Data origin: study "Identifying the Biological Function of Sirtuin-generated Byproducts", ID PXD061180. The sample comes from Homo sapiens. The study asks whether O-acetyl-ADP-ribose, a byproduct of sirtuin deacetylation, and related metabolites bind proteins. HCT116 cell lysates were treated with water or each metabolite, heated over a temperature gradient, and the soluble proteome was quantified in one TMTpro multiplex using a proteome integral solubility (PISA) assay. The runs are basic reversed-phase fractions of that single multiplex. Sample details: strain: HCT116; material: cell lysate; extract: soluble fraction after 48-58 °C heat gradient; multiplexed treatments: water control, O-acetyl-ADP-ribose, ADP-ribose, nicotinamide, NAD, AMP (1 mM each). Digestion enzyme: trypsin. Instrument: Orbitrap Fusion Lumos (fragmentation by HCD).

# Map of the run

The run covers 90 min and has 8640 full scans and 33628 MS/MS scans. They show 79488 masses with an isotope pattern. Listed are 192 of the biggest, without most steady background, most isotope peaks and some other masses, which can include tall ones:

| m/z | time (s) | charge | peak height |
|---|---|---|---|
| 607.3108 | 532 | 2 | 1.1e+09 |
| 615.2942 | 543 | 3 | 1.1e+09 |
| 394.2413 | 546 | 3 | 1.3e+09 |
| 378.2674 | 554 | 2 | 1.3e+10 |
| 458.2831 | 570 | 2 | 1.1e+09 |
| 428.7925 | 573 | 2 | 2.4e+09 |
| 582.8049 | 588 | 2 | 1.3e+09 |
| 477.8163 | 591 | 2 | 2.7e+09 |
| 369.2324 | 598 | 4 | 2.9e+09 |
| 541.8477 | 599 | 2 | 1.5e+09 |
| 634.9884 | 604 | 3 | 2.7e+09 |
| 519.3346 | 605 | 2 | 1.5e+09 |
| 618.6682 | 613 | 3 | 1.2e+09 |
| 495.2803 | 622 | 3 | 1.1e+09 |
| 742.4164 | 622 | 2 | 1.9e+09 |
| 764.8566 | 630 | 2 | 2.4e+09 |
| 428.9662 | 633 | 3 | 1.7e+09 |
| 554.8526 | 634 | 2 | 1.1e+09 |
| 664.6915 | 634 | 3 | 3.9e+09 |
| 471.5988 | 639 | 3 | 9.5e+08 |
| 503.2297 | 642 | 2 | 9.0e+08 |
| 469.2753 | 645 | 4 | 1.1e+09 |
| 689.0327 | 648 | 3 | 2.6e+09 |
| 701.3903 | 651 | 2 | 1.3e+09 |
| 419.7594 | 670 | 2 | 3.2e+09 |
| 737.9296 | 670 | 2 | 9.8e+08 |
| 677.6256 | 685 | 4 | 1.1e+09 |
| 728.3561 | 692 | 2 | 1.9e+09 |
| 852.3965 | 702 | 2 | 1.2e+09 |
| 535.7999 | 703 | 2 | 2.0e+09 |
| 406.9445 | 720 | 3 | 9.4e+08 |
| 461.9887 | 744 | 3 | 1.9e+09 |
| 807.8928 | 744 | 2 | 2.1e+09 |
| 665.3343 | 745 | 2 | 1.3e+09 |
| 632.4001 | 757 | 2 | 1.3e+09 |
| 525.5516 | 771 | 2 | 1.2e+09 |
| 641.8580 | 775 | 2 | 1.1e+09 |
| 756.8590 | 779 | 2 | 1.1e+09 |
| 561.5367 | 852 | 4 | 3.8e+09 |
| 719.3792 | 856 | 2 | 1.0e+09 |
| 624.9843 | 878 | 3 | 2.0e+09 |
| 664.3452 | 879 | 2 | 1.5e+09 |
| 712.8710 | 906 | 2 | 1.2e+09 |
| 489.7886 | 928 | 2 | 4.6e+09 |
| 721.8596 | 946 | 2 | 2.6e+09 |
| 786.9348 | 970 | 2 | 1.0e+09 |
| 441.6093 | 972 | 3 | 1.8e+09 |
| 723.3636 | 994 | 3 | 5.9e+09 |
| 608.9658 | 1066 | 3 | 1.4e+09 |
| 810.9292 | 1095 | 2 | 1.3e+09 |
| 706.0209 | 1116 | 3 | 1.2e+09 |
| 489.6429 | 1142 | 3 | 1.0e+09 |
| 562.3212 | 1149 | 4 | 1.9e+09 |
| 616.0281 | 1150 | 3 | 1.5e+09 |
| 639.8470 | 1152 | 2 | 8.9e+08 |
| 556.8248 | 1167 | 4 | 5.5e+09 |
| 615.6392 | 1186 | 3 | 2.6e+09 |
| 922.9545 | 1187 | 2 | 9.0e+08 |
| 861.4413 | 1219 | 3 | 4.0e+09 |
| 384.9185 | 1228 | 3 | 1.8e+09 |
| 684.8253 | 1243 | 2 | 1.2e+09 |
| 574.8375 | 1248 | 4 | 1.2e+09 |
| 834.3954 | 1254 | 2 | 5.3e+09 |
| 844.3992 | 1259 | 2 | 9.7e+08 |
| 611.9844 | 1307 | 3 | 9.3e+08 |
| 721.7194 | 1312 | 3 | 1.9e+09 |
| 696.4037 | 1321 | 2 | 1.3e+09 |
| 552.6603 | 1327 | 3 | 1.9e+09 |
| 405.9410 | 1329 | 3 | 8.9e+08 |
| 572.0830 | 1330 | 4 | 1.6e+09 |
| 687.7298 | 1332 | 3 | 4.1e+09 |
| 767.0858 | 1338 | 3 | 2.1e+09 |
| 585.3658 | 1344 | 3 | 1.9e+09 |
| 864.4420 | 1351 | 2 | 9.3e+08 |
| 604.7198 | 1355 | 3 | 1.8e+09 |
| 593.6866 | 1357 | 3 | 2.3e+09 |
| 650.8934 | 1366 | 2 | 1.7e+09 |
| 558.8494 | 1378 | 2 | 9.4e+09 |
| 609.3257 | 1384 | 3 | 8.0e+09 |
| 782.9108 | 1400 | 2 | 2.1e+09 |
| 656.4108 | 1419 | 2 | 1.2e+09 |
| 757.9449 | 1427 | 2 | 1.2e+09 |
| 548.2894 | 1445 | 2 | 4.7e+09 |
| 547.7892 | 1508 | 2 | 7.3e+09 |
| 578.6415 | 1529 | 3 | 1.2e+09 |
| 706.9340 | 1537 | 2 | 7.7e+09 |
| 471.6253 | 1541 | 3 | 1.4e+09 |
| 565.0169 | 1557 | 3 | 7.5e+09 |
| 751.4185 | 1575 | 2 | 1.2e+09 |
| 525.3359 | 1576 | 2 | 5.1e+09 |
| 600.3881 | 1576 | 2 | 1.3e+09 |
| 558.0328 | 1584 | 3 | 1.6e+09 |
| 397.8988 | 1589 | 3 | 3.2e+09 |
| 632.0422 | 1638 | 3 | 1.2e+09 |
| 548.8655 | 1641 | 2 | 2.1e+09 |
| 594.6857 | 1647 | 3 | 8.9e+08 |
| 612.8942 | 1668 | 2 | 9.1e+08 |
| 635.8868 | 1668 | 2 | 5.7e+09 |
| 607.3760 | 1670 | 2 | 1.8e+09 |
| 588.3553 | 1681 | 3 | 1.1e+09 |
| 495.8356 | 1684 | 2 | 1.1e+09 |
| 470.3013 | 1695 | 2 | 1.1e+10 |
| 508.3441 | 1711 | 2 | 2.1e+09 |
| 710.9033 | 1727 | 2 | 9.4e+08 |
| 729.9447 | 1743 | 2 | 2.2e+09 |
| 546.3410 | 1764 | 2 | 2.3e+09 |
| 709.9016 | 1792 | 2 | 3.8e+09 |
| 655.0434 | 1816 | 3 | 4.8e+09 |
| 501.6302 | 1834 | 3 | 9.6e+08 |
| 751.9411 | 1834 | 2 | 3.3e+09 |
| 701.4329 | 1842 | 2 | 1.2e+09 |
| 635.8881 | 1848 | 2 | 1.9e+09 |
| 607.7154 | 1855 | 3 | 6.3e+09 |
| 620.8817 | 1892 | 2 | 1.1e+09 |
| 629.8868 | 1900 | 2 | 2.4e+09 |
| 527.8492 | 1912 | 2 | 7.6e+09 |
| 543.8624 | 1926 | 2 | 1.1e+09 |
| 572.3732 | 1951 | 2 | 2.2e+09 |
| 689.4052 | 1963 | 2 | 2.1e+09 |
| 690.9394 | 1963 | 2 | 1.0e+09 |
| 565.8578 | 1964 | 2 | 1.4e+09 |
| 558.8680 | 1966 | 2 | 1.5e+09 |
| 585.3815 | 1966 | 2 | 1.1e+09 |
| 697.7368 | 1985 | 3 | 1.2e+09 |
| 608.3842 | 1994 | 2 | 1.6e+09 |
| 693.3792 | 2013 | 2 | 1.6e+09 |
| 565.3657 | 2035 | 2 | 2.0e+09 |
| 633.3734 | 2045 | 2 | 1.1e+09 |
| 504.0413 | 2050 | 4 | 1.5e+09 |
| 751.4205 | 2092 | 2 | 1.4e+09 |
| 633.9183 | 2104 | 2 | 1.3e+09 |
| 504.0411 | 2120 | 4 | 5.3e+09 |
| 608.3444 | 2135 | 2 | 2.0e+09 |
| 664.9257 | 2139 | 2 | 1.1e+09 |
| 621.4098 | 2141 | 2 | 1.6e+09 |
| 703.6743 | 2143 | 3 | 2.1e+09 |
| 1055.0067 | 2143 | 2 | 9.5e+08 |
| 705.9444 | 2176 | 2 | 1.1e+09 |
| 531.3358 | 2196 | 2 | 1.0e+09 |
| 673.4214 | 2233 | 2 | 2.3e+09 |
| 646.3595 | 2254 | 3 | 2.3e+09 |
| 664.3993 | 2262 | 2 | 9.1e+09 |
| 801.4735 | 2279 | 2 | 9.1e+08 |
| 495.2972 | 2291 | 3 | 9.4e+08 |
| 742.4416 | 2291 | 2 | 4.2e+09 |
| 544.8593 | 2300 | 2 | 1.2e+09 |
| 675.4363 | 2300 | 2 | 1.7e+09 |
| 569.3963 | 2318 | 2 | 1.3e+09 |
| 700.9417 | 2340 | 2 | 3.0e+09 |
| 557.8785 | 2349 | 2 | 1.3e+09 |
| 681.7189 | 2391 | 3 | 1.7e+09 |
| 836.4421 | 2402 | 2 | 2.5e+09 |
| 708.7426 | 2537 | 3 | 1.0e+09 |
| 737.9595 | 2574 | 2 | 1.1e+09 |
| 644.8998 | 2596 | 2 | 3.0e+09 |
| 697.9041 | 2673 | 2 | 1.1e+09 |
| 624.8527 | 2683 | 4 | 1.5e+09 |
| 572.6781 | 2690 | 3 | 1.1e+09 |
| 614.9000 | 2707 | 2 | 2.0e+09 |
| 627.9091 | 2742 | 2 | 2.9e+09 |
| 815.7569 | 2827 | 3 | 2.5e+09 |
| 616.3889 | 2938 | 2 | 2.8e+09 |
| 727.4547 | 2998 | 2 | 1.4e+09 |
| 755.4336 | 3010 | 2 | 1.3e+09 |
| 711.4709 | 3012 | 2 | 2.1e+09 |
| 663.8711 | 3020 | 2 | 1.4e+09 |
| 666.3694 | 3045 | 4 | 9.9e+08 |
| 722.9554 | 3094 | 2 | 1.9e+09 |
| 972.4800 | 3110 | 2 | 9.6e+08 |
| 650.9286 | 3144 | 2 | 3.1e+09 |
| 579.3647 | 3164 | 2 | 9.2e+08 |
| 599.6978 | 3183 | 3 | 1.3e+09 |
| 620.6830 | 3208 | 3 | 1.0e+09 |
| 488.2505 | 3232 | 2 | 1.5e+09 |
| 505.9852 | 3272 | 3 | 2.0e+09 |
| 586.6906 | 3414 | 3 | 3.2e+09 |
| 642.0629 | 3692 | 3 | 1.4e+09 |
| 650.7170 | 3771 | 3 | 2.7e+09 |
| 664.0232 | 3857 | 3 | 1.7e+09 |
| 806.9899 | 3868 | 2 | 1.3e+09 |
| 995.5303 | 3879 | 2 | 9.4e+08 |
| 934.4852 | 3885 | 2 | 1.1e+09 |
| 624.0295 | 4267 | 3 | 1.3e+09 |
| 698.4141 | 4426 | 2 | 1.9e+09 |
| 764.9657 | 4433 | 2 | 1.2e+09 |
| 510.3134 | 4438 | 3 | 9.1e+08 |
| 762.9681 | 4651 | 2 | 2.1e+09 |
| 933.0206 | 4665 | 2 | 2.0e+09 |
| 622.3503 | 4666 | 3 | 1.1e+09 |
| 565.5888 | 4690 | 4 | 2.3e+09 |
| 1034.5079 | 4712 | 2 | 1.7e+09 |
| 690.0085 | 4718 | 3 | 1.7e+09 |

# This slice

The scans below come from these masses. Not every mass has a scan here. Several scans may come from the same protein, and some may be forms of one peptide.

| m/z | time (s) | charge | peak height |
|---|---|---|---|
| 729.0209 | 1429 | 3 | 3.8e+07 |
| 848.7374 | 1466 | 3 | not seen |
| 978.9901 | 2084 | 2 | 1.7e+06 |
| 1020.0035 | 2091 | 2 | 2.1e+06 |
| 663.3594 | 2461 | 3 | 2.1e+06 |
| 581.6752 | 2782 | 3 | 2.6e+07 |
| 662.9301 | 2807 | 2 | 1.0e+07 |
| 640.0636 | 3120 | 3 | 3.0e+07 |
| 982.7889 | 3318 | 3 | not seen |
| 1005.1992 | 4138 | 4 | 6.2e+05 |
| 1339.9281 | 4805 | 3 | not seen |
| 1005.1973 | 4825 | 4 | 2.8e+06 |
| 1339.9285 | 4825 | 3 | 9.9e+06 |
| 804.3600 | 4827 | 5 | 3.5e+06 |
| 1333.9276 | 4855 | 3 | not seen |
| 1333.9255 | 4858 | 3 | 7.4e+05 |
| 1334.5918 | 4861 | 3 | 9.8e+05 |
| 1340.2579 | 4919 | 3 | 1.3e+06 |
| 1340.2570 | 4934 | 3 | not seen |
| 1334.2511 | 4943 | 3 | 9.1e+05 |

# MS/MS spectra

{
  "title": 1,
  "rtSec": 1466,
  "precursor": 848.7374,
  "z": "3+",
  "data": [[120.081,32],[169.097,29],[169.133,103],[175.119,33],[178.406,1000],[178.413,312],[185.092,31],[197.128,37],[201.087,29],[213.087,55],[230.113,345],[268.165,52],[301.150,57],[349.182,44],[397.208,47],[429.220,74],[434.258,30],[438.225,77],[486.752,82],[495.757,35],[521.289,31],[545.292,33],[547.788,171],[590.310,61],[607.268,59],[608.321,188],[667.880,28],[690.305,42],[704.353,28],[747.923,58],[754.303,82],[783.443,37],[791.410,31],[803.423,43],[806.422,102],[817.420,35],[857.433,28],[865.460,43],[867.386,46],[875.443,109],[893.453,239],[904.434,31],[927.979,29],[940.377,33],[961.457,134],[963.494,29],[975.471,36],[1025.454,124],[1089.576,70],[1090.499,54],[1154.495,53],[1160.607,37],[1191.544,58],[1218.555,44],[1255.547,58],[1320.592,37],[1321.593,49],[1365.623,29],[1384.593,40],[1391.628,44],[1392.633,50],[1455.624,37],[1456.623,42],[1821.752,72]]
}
Fragment matches: 175.119 y(1); 349.182 y(3); 607.268 y(5); 754.303 y(6); 867.386 y(7); 1025.454 y(9); 1154.495 y(10); 1255.547 y(11); 1384.593 y(12); 1455.624 y(13); 434.258 b(1); 521.289 b(2); 608.321 b(3); 806.422 b(5); 893.453 b(6); 1089.576 b(8); 1160.607 b(9); 690.305 y(6)-CH4SO; 904.434 y(8)-CH4SO; 961.457 y(9)-CH4SO; 1090.499 y(10)-CH4SO; 1191.544 y(11)-CH4SO; 1320.592 y(12)-CH4SO; 1391.628 y(13)-CH4SO; 590.310 b(3)-H2O; 875.443 b(6)-H2O; 865.460 a(6); 268.165 int. PVA; 397.208 int. PVAE; 1321.593 y(12)-CH4SO isotope; 1392.633 y(13)-CH4SO isotope; 1456.623 y(13) isotope
Top hit: (tmtpro)-ESSPTSPVAETEGTIM(ox)EESSR
Confidence: 0.99
From: E3 ubiquitin-protein ligase UBR2 (UBR2, Q8IWV8)

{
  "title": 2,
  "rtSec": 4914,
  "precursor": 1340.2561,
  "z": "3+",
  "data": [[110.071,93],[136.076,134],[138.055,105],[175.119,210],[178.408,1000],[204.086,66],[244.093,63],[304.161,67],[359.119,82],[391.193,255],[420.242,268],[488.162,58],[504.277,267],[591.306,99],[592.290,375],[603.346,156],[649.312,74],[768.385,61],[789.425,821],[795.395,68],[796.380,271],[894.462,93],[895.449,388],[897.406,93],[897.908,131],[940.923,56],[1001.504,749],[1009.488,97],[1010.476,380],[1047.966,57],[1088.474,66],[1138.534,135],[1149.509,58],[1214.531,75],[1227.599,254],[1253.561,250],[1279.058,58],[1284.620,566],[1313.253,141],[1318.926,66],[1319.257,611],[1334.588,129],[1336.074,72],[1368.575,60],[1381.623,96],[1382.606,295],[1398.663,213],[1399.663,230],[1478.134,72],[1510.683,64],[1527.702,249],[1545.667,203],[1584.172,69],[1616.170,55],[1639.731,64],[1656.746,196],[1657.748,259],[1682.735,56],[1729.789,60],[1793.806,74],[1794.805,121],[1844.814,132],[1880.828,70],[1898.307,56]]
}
Fragment matches: 175.119 y(1); 304.161 y(2); 391.193 y(3); 504.277 y(4); 603.346 y(5); 789.425 y(6); 1001.504 y(8); 1227.599 y(10); 1284.620 y(11); 1398.663 y(12); 1527.702 y(13); 1656.746 y(14); 1793.806 y(15); 897.406 y(15)++; 1880.828 y(16); 940.923 y(16)++; 420.242 b(1); 592.290 b(3); 649.312 b(4); 796.380 b(5); 895.449 b(6); 1010.476 b(7); 1138.534 b(8); 1253.561 b(9); 1382.606 b(10); 1545.667 b(11); 1729.789 b(13); 1844.814 b(14); 1510.683 y(13)-NH3; 1639.731 y(14)-NH3; 768.385 a(5); 1318.926 prec-CH4SO+++; 1334.588 prec-NH3+++; 244.093 int. DQ; 359.119 int. DQD; 488.162 int. DQDE; 110.071 immonium H; 136.076 immonium Y; 897.908 y(15)++ isotope; 1399.663 y(12) isotope; 1657.748 y(14) isotope; 1794.805 y(15) isotope
Top hit: (tmtpro)-N(deam)GDGFVDQDEYIADM(ox)FSHEENGPEPDWVLSER
Confidence: 0.99
From: Reticulocalbin-1 (RCN1, Q15293)

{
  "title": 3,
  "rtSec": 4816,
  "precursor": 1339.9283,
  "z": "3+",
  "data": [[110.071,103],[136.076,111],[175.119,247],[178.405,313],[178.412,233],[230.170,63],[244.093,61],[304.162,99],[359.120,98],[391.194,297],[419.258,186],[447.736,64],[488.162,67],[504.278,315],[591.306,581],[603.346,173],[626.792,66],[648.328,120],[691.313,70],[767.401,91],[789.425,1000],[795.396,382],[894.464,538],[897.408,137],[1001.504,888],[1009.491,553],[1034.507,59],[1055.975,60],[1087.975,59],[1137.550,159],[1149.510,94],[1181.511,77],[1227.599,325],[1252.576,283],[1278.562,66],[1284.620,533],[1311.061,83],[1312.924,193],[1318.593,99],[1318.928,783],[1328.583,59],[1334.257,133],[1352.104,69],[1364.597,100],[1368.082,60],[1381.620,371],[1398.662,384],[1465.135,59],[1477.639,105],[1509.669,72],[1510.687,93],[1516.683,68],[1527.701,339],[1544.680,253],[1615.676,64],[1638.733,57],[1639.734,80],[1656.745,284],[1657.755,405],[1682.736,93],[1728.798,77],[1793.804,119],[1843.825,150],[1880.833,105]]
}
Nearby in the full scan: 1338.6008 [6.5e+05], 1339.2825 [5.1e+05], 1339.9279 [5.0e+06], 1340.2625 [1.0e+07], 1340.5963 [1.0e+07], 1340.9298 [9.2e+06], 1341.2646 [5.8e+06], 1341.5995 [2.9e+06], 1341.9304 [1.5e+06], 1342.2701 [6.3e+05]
Compared with scan 2, this peptide measures about 0.98 Da lighter. Shared peaks include that scan's y(10), y(11), y(12), y(13), y(14), y(15), y(15)++ and y(16). Shifted by that mass: scan 2's b(1) to 419.258, b(3) to 591.306, b(4) to 648.328, b(5) to 795.396, b(6) to 894.464.
Fragment matches: 175.119 y(1); 304.162 y(2); 391.194 y(3); 504.278 y(4); 603.346 y(5); 789.425 y(6); 1001.504 y(8); 1227.599 y(10); 1284.620 y(11); 1398.662 y(12); 1527.701 y(13); 1656.745 y(14); 1793.804 y(15); 897.408 y(15)++; 1880.833 y(16); 1087.975 y(18)++; 419.258 b(1); 591.306 b(3); 648.328 b(4); 795.396 b(5); 894.464 b(6); 1009.491 b(7); 1137.550 b(8); 1252.576 b(9); 1381.620 b(10); 1544.680 b(11); 1657.755 b(12); 1728.798 b(13); 1843.825 b(14); 1181.511 b(18)++; 1510.687 y(13)-NH3; 1638.733 y(14)-H2O; 1055.975 y(18)-CH4SO++; 1364.597 b(10)-NH3; 767.401 a(5); 1516.683 a(11); 1318.593 prec-CH4SO+++; 1334.257 prec-NH3+++; 244.093 int. DQ; 359.120 int. DQD; 488.162 int. DQDE; 110.071 immonium H; 136.076 immonium Y; 1639.734 y(14)-H2O isotope
Top hit: (tmtpro)-NGDGFVDQDEYIADM(ox)FSHEENGPEPDWVLSER
Confidence: 0.99
From: Reticulocalbin-1 (RCN1, Q15293)

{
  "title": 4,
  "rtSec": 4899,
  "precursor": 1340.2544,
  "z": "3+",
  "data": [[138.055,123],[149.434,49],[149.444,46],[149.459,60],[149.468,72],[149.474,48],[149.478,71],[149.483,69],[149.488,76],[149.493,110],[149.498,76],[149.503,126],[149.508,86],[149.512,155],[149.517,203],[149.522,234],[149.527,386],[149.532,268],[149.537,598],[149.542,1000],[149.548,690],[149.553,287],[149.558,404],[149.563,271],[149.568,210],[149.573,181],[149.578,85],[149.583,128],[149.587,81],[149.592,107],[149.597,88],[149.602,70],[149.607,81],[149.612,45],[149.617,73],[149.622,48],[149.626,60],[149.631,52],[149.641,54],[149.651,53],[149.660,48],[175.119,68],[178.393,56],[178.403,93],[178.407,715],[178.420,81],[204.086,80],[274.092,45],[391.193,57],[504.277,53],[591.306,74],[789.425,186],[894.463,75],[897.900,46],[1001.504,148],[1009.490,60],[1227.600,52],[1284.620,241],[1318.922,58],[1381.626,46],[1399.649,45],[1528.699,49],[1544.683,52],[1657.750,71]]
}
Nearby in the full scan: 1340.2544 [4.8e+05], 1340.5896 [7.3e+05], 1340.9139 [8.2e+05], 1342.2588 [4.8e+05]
The same precursor as scan 2 and at about the same time. A modification may sit on another residue here, which would move the fragments between the two sites. The peaks in common include that scan's y(1), y(3), y(4), y(6), y(8), y(10) and y(11).
Fragment matches: 175.119 y(1); 391.193 y(3); 504.277 y(4); 789.425 y(6); 1001.504 y(8); 1227.600 y(10); 1284.620 y(11); 1399.649 y(12); 1528.699 y(13); 897.900 y(15)++; 591.306 b(3); 894.463 b(6); 1009.490 b(7); 1381.626 b(10); 1544.683 b(11); 1318.922 prec-CH4SO+++
Top hit: (tmtpro)-NGDGFVDQDEYIADM(ox)FSHEEN(deam)GPEPDWVLSER
Confidence: 0.90
From: Reticulocalbin-1 (RCN1, Q15293)

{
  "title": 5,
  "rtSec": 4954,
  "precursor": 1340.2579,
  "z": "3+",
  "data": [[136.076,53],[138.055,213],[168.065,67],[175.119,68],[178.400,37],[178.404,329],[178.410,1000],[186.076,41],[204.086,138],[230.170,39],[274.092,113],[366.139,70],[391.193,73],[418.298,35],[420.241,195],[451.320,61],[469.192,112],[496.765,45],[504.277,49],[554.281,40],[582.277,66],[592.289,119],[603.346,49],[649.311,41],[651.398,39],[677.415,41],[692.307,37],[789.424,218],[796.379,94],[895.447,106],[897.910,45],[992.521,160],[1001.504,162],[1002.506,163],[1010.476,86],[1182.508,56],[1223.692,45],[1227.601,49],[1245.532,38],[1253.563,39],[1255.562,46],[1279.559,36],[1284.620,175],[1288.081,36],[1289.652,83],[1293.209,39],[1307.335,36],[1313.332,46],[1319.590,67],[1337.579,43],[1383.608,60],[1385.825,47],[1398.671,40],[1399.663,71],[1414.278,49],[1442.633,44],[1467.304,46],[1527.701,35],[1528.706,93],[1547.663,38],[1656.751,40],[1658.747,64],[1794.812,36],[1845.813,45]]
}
The same precursor as scan 2. The peaks in common include scan 2's y(5), y(6), y(8), y(10), y(11), y(12), y(13) and y(14).
Fragment matches: 175.119 y(1); 391.193 y(3); 504.277 y(4); 603.346 y(5); 789.424 y(6); 1001.504 y(8); 1227.601 y(10); 1284.620 y(11); 1398.671 y(12); 1527.701 y(13); 1656.751 y(14); 1383.608 y(23)++; 420.241 b(1); 592.289 b(3); 649.311 b(4); 796.379 b(5); 895.447 b(6); 1010.476 b(7); 1253.563 b(9); 1658.747 b(12); 136.076 immonium Y; 1002.506 y(8) isotope
Top hit: (tmtpro)-N(deam)GDGFVDQDEYIADM(ox)FSHEENGPEPDWVLSER
Confidence: 0.98
From: Reticulocalbin-1 (RCN1, Q15293)

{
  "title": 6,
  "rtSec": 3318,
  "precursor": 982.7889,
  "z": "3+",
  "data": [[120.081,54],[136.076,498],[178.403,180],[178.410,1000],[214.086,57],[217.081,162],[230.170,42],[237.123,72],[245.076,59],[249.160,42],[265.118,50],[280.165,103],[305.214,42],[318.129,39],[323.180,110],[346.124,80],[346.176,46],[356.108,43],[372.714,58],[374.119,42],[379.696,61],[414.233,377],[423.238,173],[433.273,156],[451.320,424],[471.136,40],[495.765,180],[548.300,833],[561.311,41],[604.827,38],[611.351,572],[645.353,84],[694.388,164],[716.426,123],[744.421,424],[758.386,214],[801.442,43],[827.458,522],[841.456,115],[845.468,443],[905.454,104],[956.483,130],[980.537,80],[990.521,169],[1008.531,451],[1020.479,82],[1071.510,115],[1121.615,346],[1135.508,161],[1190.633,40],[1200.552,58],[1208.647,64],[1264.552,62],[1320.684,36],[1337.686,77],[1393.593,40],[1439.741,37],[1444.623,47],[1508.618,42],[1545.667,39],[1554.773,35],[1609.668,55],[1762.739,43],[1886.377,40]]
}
Fragment matches: 451.320 y(1); 611.351 y(2); 758.386 y(3); 379.696 y(3)++; 905.454 y(4); 1020.479 y(5); 1135.508 y(6); 1264.552 y(7); 1393.593 y(8); 1508.618 y(9); 1609.668 y(10); 433.273 b(1); 548.300 b(2); 645.353 b(3); 744.421 b(4); 845.468 b(5); 1008.531 b(6); 1121.615 b(7); 1208.647 b(8); 1337.686 b(9); 694.388 y(3)-CH4SO; 841.456 y(4)-CH4SO; 956.483 y(5)-CH4SO; 1071.510 y(6)-CH4SO; 1200.552 y(7)-CH4SO; 1444.623 y(9)-CH4SO; 1545.667 y(10)-CH4SO; 827.458 b(5)-H2O; 990.521 b(6)-H2O; 1190.633 b(8)-H2O; 716.426 a(4); 980.537 a(6); 217.081 int. SE; 237.123 int. TY-CO; 245.076 int. DE; 265.118 int. TY; 318.129 int. SET; 346.124 int. ETD; 356.108 int. DEE-H2O; 374.119 int. DEE; 120.081 immonium F; 136.076 immonium Y; 305.214 tag ion
Top hit: (tmtpro)-QDPVTYISETDEEDDFM(ox)C(cam)K(tmtpro)
Confidence: 0.99
From: Replication factor C subunit 1 (RFC1, P35251)

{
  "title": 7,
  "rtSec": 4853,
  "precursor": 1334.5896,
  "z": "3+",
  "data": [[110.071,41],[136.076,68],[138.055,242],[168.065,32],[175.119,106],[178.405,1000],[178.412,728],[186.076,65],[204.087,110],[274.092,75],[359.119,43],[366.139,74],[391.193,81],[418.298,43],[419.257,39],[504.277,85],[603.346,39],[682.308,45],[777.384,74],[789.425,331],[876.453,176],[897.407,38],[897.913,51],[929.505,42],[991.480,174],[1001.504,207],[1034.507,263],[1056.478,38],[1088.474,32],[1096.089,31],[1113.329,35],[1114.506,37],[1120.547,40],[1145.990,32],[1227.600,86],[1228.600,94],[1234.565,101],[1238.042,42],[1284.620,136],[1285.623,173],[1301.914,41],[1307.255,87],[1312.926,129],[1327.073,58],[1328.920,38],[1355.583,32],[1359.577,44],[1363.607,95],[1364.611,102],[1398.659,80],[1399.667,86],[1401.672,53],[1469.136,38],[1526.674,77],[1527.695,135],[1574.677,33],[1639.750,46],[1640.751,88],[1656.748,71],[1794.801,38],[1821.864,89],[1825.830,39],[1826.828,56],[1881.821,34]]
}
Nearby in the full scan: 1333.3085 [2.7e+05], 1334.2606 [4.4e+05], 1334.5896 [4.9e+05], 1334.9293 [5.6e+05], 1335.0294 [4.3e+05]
Against scan 3, this peptide measures about 16.02 Da lighter. Shared peaks include that scan's y(6), y(8), y(10), y(11), y(12), y(13), y(14) and y(15)++.
Fragment matches: 175.119 y(1); 391.193 y(3); 504.277 y(4); 603.346 y(5); 789.425 y(6); 1001.504 y(8); 1227.600 y(10); 1284.620 y(11); 1398.659 y(12); 1527.695 y(13); 1656.748 y(14); 897.407 y(15)++; 419.257 b(1); 1238.042 b(19)++; 1359.577 b(21)++; 777.384 b(5)-H2O; 876.453 b(6)-H2O; 991.480 b(7)-H2O; 1234.565 b(9)-H2O; 1363.607 b(10)-H2O; 1526.674 b(11)-H2O; 1639.750 b(12)-H2O; 1640.751 b(12)-NH3; 1825.830 b(14)-H2O; 1328.920 prec-NH3+++; 359.119 int. DQD; 110.071 immonium H; 136.076 immonium Y; 897.913 y(15)++ isotope; 1228.600 y(10) isotope; 1285.623 y(11) isotope; 1364.611 b(10)-H2O isotope; 1399.667 y(12) isotope; 1826.828 b(14)-H2O isotope
Top hit: (tmtpro)-NGDGFVDQDEYIADMFSHEENGPEPDWVLSER
Confidence: 0.90
From: Reticulocalbin-1 (RCN1, Q15293)

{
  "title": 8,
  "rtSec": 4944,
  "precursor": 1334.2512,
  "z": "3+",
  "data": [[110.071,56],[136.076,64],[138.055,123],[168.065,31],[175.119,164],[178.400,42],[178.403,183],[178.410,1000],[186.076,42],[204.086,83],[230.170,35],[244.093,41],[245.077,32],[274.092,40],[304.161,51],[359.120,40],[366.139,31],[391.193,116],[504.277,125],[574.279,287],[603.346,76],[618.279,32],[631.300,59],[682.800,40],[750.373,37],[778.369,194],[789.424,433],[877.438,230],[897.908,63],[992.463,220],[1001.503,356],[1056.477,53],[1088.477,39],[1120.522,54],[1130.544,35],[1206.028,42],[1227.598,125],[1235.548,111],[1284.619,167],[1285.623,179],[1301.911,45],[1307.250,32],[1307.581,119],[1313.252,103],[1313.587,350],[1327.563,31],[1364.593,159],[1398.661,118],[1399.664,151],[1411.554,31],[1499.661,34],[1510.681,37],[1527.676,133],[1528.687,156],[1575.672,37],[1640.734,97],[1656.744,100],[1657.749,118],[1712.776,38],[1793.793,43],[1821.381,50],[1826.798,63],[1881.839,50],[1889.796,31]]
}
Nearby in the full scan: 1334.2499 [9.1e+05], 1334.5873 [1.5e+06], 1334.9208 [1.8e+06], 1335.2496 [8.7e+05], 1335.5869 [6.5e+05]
Against scan 3, the neutral mass is about 17.03 Da lighter. The peaks in common include that scan's y(5), y(6), y(8), y(10), y(11), y(12), y(14) and y(15). Shifted by that mass: that scan's b(3) to 574.279, b(4) to 631.300, b(5) to 778.369, b(6) to 877.438, b(7) to 992.463.
Fragment matches: 175.119 y(1); 304.161 y(2); 391.193 y(3); 504.277 y(4); 603.346 y(5); 789.424 y(6); 1001.503 y(8); 1130.544 y(9); 1227.598 y(10); 1284.619 y(11); 1398.661 y(12); 1656.744 y(14); 1793.793 y(15); 574.279 b(3); 631.300 b(4); 778.369 b(5); 877.438 b(6); 992.463 b(7); 1120.522 b(8); 1235.548 b(9); 1364.593 b(10); 1640.734 b(12); 1826.798 b(14); 1510.681 y(13)-NH3; 750.373 a(5); 244.093 int. DQ; 245.077 int. DE; 359.120 int. DQD; 110.071 immonium H; 136.076 immonium Y; 1285.623 y(11) isotope; 1399.664 y(12) isotope; 1657.749 y(14) isotope
Top hit: (tmtpro)-N(-nh3)GDGFVDQDEYIADM(ox)FSHEENGPEPDWVLSER
Confidence: 0.70
From: Reticulocalbin-1 (RCN1, Q15293), if the peptide is right

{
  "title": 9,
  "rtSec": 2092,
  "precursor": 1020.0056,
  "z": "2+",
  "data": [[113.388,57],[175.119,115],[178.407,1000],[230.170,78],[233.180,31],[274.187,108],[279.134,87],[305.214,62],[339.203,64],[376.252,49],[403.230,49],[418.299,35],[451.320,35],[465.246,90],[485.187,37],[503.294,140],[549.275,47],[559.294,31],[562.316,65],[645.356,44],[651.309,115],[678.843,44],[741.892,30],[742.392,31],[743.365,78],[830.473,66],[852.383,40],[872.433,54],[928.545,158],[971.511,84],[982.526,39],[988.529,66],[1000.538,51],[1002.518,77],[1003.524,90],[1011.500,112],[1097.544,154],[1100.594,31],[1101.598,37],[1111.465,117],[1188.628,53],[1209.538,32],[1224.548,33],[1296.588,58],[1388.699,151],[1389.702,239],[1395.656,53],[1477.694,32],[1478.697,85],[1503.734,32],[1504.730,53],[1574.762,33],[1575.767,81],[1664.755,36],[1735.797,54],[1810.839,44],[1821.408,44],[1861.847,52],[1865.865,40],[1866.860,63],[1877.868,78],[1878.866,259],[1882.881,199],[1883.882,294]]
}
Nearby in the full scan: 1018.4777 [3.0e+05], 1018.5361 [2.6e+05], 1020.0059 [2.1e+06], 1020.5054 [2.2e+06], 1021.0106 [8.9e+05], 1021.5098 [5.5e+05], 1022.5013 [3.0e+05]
Fragment matches: 175.119 y(1); 503.294 y(4); 830.473 y(7); 1002.518 y(9); 1477.694 y(13); 376.252 b(1); 562.316 b(3); 1209.538 b(9); 1011.500 prec-NH3++; 305.214 tag ion; 1003.524 y(9) isotope
Top hit: (tmtpro)-AADSIC(cam)DGDLVDSQIR
Confidence: 0.90
From: Replication factor C subunit 1 (RFC1, P35251)

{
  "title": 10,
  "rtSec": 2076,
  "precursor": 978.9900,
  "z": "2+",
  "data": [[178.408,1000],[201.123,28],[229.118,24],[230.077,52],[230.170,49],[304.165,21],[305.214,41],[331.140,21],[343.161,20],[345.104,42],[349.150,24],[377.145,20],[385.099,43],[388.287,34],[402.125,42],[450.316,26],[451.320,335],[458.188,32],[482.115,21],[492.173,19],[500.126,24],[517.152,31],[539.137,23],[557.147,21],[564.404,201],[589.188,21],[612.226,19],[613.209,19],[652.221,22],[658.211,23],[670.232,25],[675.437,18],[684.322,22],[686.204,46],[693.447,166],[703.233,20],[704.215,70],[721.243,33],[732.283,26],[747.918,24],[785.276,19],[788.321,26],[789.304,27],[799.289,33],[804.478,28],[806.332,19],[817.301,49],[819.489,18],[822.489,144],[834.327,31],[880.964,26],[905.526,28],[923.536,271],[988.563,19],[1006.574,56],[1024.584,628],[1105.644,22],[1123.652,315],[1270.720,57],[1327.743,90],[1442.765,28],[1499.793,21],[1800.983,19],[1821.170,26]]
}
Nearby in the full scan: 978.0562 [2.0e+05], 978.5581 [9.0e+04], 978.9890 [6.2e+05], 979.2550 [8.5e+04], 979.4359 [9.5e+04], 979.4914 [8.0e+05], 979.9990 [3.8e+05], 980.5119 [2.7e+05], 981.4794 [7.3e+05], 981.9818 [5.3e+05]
Fragment matches: 451.320 y(1); 564.404 y(2); 693.447 y(3); 822.489 y(4); 923.536 y(5); 1024.584 y(6); 1123.652 y(7); 1270.720 y(8); 1327.743 y(9); 1442.765 y(10); 1499.793 y(11); 229.118 b(2); 343.161 b(3); 458.188 b(4); 834.327 b(8); 675.437 y(3)-H2O; 804.478 y(4)-H2O; 905.526 y(5)-H2O; 1006.574 y(6)-H2O; 1105.644 y(7)-H2O; 612.226 b(6)-H2O; 613.209 b(6)-NH3; 670.232 b(7)-NH3; 817.301 b(8)-NH3; 201.123 a(2); 806.332 a(8); 230.077 int. DN; 304.165 int. GFV; 345.104 int. DND; 377.145 int. GDGF; 402.125 int. DNDG; 305.214 tag ion
Top hit: IDNDGDGFVTTEELK(tmtpro)
Confidence: 0.99
From: Reticulocalbin-1 (RCN1, Q15293)

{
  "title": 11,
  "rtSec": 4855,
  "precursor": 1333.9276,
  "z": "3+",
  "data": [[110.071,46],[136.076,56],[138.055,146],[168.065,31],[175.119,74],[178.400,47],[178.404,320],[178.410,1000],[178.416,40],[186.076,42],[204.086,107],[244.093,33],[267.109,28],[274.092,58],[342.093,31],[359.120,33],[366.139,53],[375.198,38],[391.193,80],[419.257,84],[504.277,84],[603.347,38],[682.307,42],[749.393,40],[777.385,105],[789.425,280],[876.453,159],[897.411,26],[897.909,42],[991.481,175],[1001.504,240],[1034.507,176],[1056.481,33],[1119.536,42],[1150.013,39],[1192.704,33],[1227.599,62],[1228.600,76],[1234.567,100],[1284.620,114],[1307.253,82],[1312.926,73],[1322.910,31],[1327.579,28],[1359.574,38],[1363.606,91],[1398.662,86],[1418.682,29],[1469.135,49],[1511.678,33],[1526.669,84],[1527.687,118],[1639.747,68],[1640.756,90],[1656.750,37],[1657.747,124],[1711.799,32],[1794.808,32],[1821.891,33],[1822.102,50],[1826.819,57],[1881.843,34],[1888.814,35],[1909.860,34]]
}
Compared with scan 3, the neutral mass is about 18.00 Da lighter. Recurring here: that scan's y(5), y(6), y(8), y(10), y(11), y(12), y(14) and y(15)++. Shifted by that mass: that scan's b(5) to 777.385, b(6) to 876.453, b(7) to 991.481, b(8) to 1119.536, b(9) to 1234.567.
Fragment matches: 175.119 y(1); 391.193 y(3); 504.277 y(4); 603.347 y(5); 789.425 y(6); 1001.504 y(8); 1227.599 y(10); 1284.620 y(11); 1398.662 y(12); 1656.750 y(14); 897.411 y(15)++; 419.257 b(1); 777.385 b(5); 876.453 b(6); 991.481 b(7); 1119.536 b(8); 1234.567 b(9); 1363.606 b(10); 1526.669 b(11); 1639.747 b(12); 749.393 a(5); 244.093 int. DQ; 267.109 int. HE; 359.120 int. DQD; 110.071 immonium H; 136.076 immonium Y; 897.909 y(15)++ isotope; 1228.600 y(10) isotope; 1640.756 b(12) isotope
Top hit: (tmtpro)-NGD(-h2o)GFVDQDEYIADM(ox)FSHEENGPEPDWVLSER
Confidence: 0.85
From: Reticulocalbin-1 (RCN1, Q15293)

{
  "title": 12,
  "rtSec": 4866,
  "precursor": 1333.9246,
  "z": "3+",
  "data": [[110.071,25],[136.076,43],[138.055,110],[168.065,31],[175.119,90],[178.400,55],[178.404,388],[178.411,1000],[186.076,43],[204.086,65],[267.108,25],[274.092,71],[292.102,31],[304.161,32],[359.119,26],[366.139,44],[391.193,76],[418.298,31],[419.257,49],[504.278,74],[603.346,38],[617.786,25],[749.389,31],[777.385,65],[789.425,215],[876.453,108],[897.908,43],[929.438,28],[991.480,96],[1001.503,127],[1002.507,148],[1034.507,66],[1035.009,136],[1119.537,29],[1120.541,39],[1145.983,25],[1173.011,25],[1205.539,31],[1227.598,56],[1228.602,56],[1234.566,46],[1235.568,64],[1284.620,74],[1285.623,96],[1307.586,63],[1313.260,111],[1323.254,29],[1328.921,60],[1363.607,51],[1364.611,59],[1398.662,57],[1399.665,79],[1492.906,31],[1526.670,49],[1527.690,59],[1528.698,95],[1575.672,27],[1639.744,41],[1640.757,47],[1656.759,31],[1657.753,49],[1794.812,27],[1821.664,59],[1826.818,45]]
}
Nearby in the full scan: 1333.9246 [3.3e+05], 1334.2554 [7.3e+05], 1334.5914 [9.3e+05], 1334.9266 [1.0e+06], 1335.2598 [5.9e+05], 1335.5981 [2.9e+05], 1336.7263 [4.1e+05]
The same precursor as scan 11 and at about the same time. Shared peaks include scan 11's y(4), y(5), y(6), y(8), y(10), y(11), y(12) and y(14).
Fragment matches: 175.119 y(1); 304.161 y(2); 391.193 y(3); 504.278 y(4); 603.346 y(5); 789.425 y(6); 1001.503 y(8); 1227.598 y(10); 1284.620 y(11); 1398.662 y(12); 1656.759 y(14); 419.257 b(1); 777.385 b(5); 876.453 b(6); 991.480 b(7); 1119.537 b(8); 1234.566 b(9); 1363.607 b(10); 1526.670 b(11); 1639.744 b(12); 749.389 a(5); 359.119 int. DQD; 110.071 immonium H; 136.076 immonium Y; 1002.507 y(8) isotope; 1120.541 b(8) isotope; 1228.602 y(10) isotope; 1235.568 b(9) isotope; 1285.623 y(11) isotope; 1364.611 b(10) isotope; 1399.665 y(12) isotope; 1640.757 b(12) isotope; 1657.753 y(14) isotope
Top hit: (tmtpro)-NGD(-h2o)GFVDQDEYIADM(ox)FSHEENGPEPDWVLSER
Confidence: 0.85
From: Reticulocalbin-1 (RCN1, Q15293)

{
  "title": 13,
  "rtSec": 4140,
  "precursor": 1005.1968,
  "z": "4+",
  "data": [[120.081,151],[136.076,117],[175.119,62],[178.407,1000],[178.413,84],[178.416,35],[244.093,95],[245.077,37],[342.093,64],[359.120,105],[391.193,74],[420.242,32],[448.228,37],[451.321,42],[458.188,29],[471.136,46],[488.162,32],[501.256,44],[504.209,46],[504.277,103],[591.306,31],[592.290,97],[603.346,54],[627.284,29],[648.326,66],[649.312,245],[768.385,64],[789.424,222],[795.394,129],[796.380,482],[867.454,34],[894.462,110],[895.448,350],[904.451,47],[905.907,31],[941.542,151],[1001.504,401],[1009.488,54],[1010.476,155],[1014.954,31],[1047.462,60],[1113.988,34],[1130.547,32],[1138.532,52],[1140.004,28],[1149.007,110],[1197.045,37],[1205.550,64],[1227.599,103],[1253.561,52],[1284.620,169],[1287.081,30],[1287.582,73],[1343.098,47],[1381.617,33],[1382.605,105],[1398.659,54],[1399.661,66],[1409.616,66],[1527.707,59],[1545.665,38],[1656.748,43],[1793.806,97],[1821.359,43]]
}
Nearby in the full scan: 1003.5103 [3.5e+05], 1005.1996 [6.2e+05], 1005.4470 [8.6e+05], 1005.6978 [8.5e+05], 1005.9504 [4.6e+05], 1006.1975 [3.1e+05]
Same neutral mass as scan 3, at another charge, but 11 min earlier. Recurring here: scan 3's y(6), y(8), y(10), y(11), y(12), y(13), y(14) and y(15).
Fragment matches: 175.119 y(1); 391.193 y(3); 504.277 y(4); 603.346 y(5); 789.424 y(6); 904.451 y(7); 1001.504 y(8); 501.256 y(8)++; 1130.547 y(9); 1227.599 y(10); 1284.620 y(11); 1398.659 y(12); 1527.707 y(13); 1656.748 y(14); 1793.806 y(15); 591.306 b(3); 648.326 b(4); 795.394 b(5); 894.462 b(6); 1009.488 b(7); 1381.617 b(10); 359.120 int. DQD; 458.188 int. VDQD; 488.162 int. DQDE; 120.081 immonium F; 136.076 immonium Y; 1399.661 y(12) isotope
Top hit: (tmtpro)-NGDGFVDQDEYIADM(ox)FSHEENGPEPDWVLSER
Confidence: 0.99
From: Reticulocalbin-1 (RCN1, Q15293)

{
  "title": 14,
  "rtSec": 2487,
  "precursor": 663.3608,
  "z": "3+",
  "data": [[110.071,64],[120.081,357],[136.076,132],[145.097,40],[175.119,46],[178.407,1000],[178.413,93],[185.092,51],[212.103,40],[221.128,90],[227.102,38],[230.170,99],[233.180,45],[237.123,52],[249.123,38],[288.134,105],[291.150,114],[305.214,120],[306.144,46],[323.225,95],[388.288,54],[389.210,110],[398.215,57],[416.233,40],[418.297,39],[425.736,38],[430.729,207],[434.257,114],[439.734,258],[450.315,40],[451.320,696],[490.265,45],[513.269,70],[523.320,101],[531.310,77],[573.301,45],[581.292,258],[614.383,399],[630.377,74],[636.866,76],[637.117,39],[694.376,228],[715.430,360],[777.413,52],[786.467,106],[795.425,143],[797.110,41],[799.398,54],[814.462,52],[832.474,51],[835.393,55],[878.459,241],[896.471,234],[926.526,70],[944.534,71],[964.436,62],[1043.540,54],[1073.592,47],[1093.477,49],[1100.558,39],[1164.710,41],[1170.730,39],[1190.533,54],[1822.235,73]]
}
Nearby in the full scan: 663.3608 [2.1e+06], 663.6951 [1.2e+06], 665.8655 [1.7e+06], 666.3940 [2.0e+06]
Fragment matches: 451.320 y(1); 614.383 y(2); 715.430 y(3); 786.467 y(4); 944.534 y(6); 777.413 y(11)++; 434.257 b(1); 581.292 b(2); 694.376 b(3); 795.425 b(4); 896.471 b(5); 1043.540 b(6); 1100.558 b(7); 926.526 y(6)-H2O; 1073.592 y(7)-H2O; 630.377 b(3)-CH4SO; 832.474 b(5)-CH4SO; 878.459 b(5)-H2O; 221.128 int. TF-CO; 249.123 int. TF; 288.134 int. TFG-H2O; 306.144 int. TFG; 120.081 immonium F; 136.076 immonium Y; 305.214 tag ion
Top hit: (tmtpro)-EM(ox)LTTFGTATYK(tmtpro) via the M+1 peak
Confidence: 0.99
From: E3 ubiquitin-protein ligase UBR2 (UBR2, Q8IWV8)

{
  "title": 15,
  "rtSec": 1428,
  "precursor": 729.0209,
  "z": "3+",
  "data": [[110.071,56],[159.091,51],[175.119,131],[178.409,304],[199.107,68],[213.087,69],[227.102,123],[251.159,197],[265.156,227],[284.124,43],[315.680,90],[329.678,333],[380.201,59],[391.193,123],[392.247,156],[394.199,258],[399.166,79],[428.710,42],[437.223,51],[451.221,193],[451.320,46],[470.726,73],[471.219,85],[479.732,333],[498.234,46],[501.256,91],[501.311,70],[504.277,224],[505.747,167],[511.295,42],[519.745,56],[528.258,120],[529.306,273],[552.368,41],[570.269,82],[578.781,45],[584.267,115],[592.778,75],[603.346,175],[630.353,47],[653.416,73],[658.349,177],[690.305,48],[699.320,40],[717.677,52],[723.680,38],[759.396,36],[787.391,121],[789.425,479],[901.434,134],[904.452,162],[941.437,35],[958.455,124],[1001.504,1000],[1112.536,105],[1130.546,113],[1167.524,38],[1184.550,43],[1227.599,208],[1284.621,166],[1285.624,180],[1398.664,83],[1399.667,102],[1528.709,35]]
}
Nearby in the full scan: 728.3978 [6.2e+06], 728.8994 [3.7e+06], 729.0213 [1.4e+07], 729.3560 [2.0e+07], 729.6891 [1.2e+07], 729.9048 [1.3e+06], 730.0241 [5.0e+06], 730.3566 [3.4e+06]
Relative to scan 7, this peptide measures about 1816.71 Da lighter. Shared peaks include scan 7's y(3), y(4), y(5), y(6), y(8), y(10), y(11) and y(12). Shifted by that mass, divided by the ion's charge: scan 7's b(21)++ to 451.221 (b(5)++ here).
Fragment matches: 175.119 y(1); 391.193 y(3); 504.277 y(4); 603.346 y(5); 789.425 y(6); 904.452 y(7); 1001.504 y(8); 501.256 y(8)++; 1130.546 y(9); 1227.599 y(10); 1284.621 y(11); 1398.664 y(12); 392.247 b(1); 529.306 b(2); 265.156 b(2)++; 658.349 b(3); 329.678 b(3)++; 787.391 b(4); 394.199 b(4)++; 901.434 b(5); 451.221 b(5)++; 958.455 b(6); 479.732 b(6)++; 528.258 b(7)++; 1184.550 b(8); 592.778 b(8)++; 1112.536 y(9)-H2O; 511.295 b(2)-H2O; 470.726 b(6)-H2O++; 471.219 b(6)-NH3++; 519.745 b(7)-NH3++; 1167.524 b(8)-NH3; 584.267 b(8)-NH3++; 690.305 b(10)-NH3++; 501.311 a(2); 630.353 a(3); 759.396 a(4); 199.107 int. PE-CO; 213.087 int. PD; 227.102 int. PE; 284.124 int. GPE; 399.166 int. PDW; 498.234 int. PDWV; 110.071 immonium H; 159.091 immonium W; 1285.624 y(11) isotope; 1399.667 y(12) isotope
Top hit: (tmtpro)-SHEENGPEPDWVLSER
Confidence: 0.99
From: Reticulocalbin-1 (RCN1, Q15293)

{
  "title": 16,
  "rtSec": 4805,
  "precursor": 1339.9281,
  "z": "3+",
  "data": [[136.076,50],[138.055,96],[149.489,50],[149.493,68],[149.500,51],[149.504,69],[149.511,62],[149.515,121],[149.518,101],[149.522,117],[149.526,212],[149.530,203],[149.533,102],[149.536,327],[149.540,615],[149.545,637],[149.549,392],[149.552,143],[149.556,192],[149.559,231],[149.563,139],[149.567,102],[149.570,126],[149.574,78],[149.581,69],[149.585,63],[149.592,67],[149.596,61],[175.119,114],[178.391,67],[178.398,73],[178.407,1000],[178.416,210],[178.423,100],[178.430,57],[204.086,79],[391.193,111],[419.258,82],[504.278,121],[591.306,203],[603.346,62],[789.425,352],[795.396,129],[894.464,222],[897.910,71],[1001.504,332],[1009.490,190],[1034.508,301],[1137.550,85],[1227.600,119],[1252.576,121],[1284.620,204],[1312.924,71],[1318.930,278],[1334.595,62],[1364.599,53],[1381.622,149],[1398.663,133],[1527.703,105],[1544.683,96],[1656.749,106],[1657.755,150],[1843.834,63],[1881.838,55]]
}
Same precursor as scan 3 and at about the same time. Recurring here: scan 3's y(5), y(6), y(8), y(10), y(11), y(12), y(13) and y(14).
Fragment matches: 175.119 y(1); 391.193 y(3); 504.278 y(4); 603.346 y(5); 789.425 y(6); 1001.504 y(8); 1227.600 y(10); 1284.620 y(11); 1398.663 y(12); 1527.703 y(13); 1656.749 y(14); 419.258 b(1); 591.306 b(3); 795.396 b(5); 894.464 b(6); 1009.490 b(7); 1137.550 b(8); 1252.576 b(9); 1381.622 b(10); 1544.683 b(11); 1657.755 b(12); 1843.834 b(14); 1364.599 b(10)-NH3; 136.076 immonium Y
Top hit: (tmtpro)-NGDGFVDQDEYIADM(ox)FSHEENGPEPDWVLSER
Confidence: 0.99
From: Reticulocalbin-1 (RCN1, Q15293)

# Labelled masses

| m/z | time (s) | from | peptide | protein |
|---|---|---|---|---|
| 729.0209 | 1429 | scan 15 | (tmtpro)-SHEENGPEPDWVLSER | RCN1 |
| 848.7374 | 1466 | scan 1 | (tmtpro)-ESSPTSPVAETEGTIM(ox)EESSR | UBR2 |
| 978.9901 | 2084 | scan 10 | IDNDGDGFVTTEELK(tmtpro) | RCN1 |
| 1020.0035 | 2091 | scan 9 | (tmtpro)-AADSIC(cam)DGDLVDSQIR | RFC1 |
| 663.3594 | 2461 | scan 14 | (tmtpro)-EM(ox)LTTFGTATYK(tmtpro) via the M+1 peak | UBR2 |
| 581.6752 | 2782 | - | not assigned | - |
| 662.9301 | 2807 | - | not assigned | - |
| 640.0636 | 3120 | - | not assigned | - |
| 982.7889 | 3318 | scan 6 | (tmtpro)-QDPVTYISETDEEDDFM(ox)C(cam)K(tmtpro) | RFC1 |
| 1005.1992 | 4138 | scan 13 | (tmtpro)-NGDGFVDQDEYIADM(ox)FSHEENGPEPDWVLSER | RCN1 |
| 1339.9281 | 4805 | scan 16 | (tmtpro)-NGDGFVDQDEYIADM(ox)FSHEENGPEPDWVLSER | RCN1 |
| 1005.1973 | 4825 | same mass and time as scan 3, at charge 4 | (tmtpro)-NGDGFVDQDEYIADM(ox)FSHEENGPEPDWVLSER | RCN1 |
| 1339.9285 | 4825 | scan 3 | (tmtpro)-NGDGFVDQDEYIADM(ox)FSHEENGPEPDWVLSER | RCN1 |
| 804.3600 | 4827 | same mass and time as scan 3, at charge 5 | (tmtpro)-NGDGFVDQDEYIADM(ox)FSHEENGPEPDWVLSER | RCN1 |
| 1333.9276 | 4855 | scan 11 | (tmtpro)-NGD(-h2o)GFVDQDEYIADM(ox)FSHEENGPEPDWVLSER | RCN1 |
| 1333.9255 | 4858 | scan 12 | (tmtpro)-NGD(-h2o)GFVDQDEYIADM(ox)FSHEENGPEPDWVLSER | RCN1 |
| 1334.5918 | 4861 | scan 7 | (tmtpro)-NGDGFVDQDEYIADMFSHEENGPEPDWVLSER | RCN1 |
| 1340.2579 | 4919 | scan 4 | (tmtpro)-NGDGFVDQDEYIADM(ox)FSHEEN(deam)GPEPDWVLSER | RCN1 |
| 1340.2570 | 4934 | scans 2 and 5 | (tmtpro)-N(deam)GDGFVDQDEYIADM(ox)FSHEENGPEPDWVLSER | RCN1 |
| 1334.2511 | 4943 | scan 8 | (tmtpro)-N(-nh3)GDGFVDQDEYIADM(ox)FSHEENGPEPDWVLSER (uncertain) | RCN1, if the peptide is right |

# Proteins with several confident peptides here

- Scans 1 and 14: 2 peptides of E3 ubiquitin-protein ligase UBR2 (UBR2, Q8IWV8). These scans cover residues 1004-1024 and 1303-1314 of its 1755 residues.
- Scans 2, 3, 4, 5, 7, 10, 11, 12, 13, 15 and 16: 3 peptides of Reticulocalbin-1 (RCN1, Q15293). These scans cover residues 91-105 and 218-249 of its 331 residues. Scan 8 may belong here too.
- Scans 6 and 9: 2 peptides of Replication factor C subunit 1 (RFC1, P35251). These scans cover residues 101-119 and 911-926 of its 1148 residues.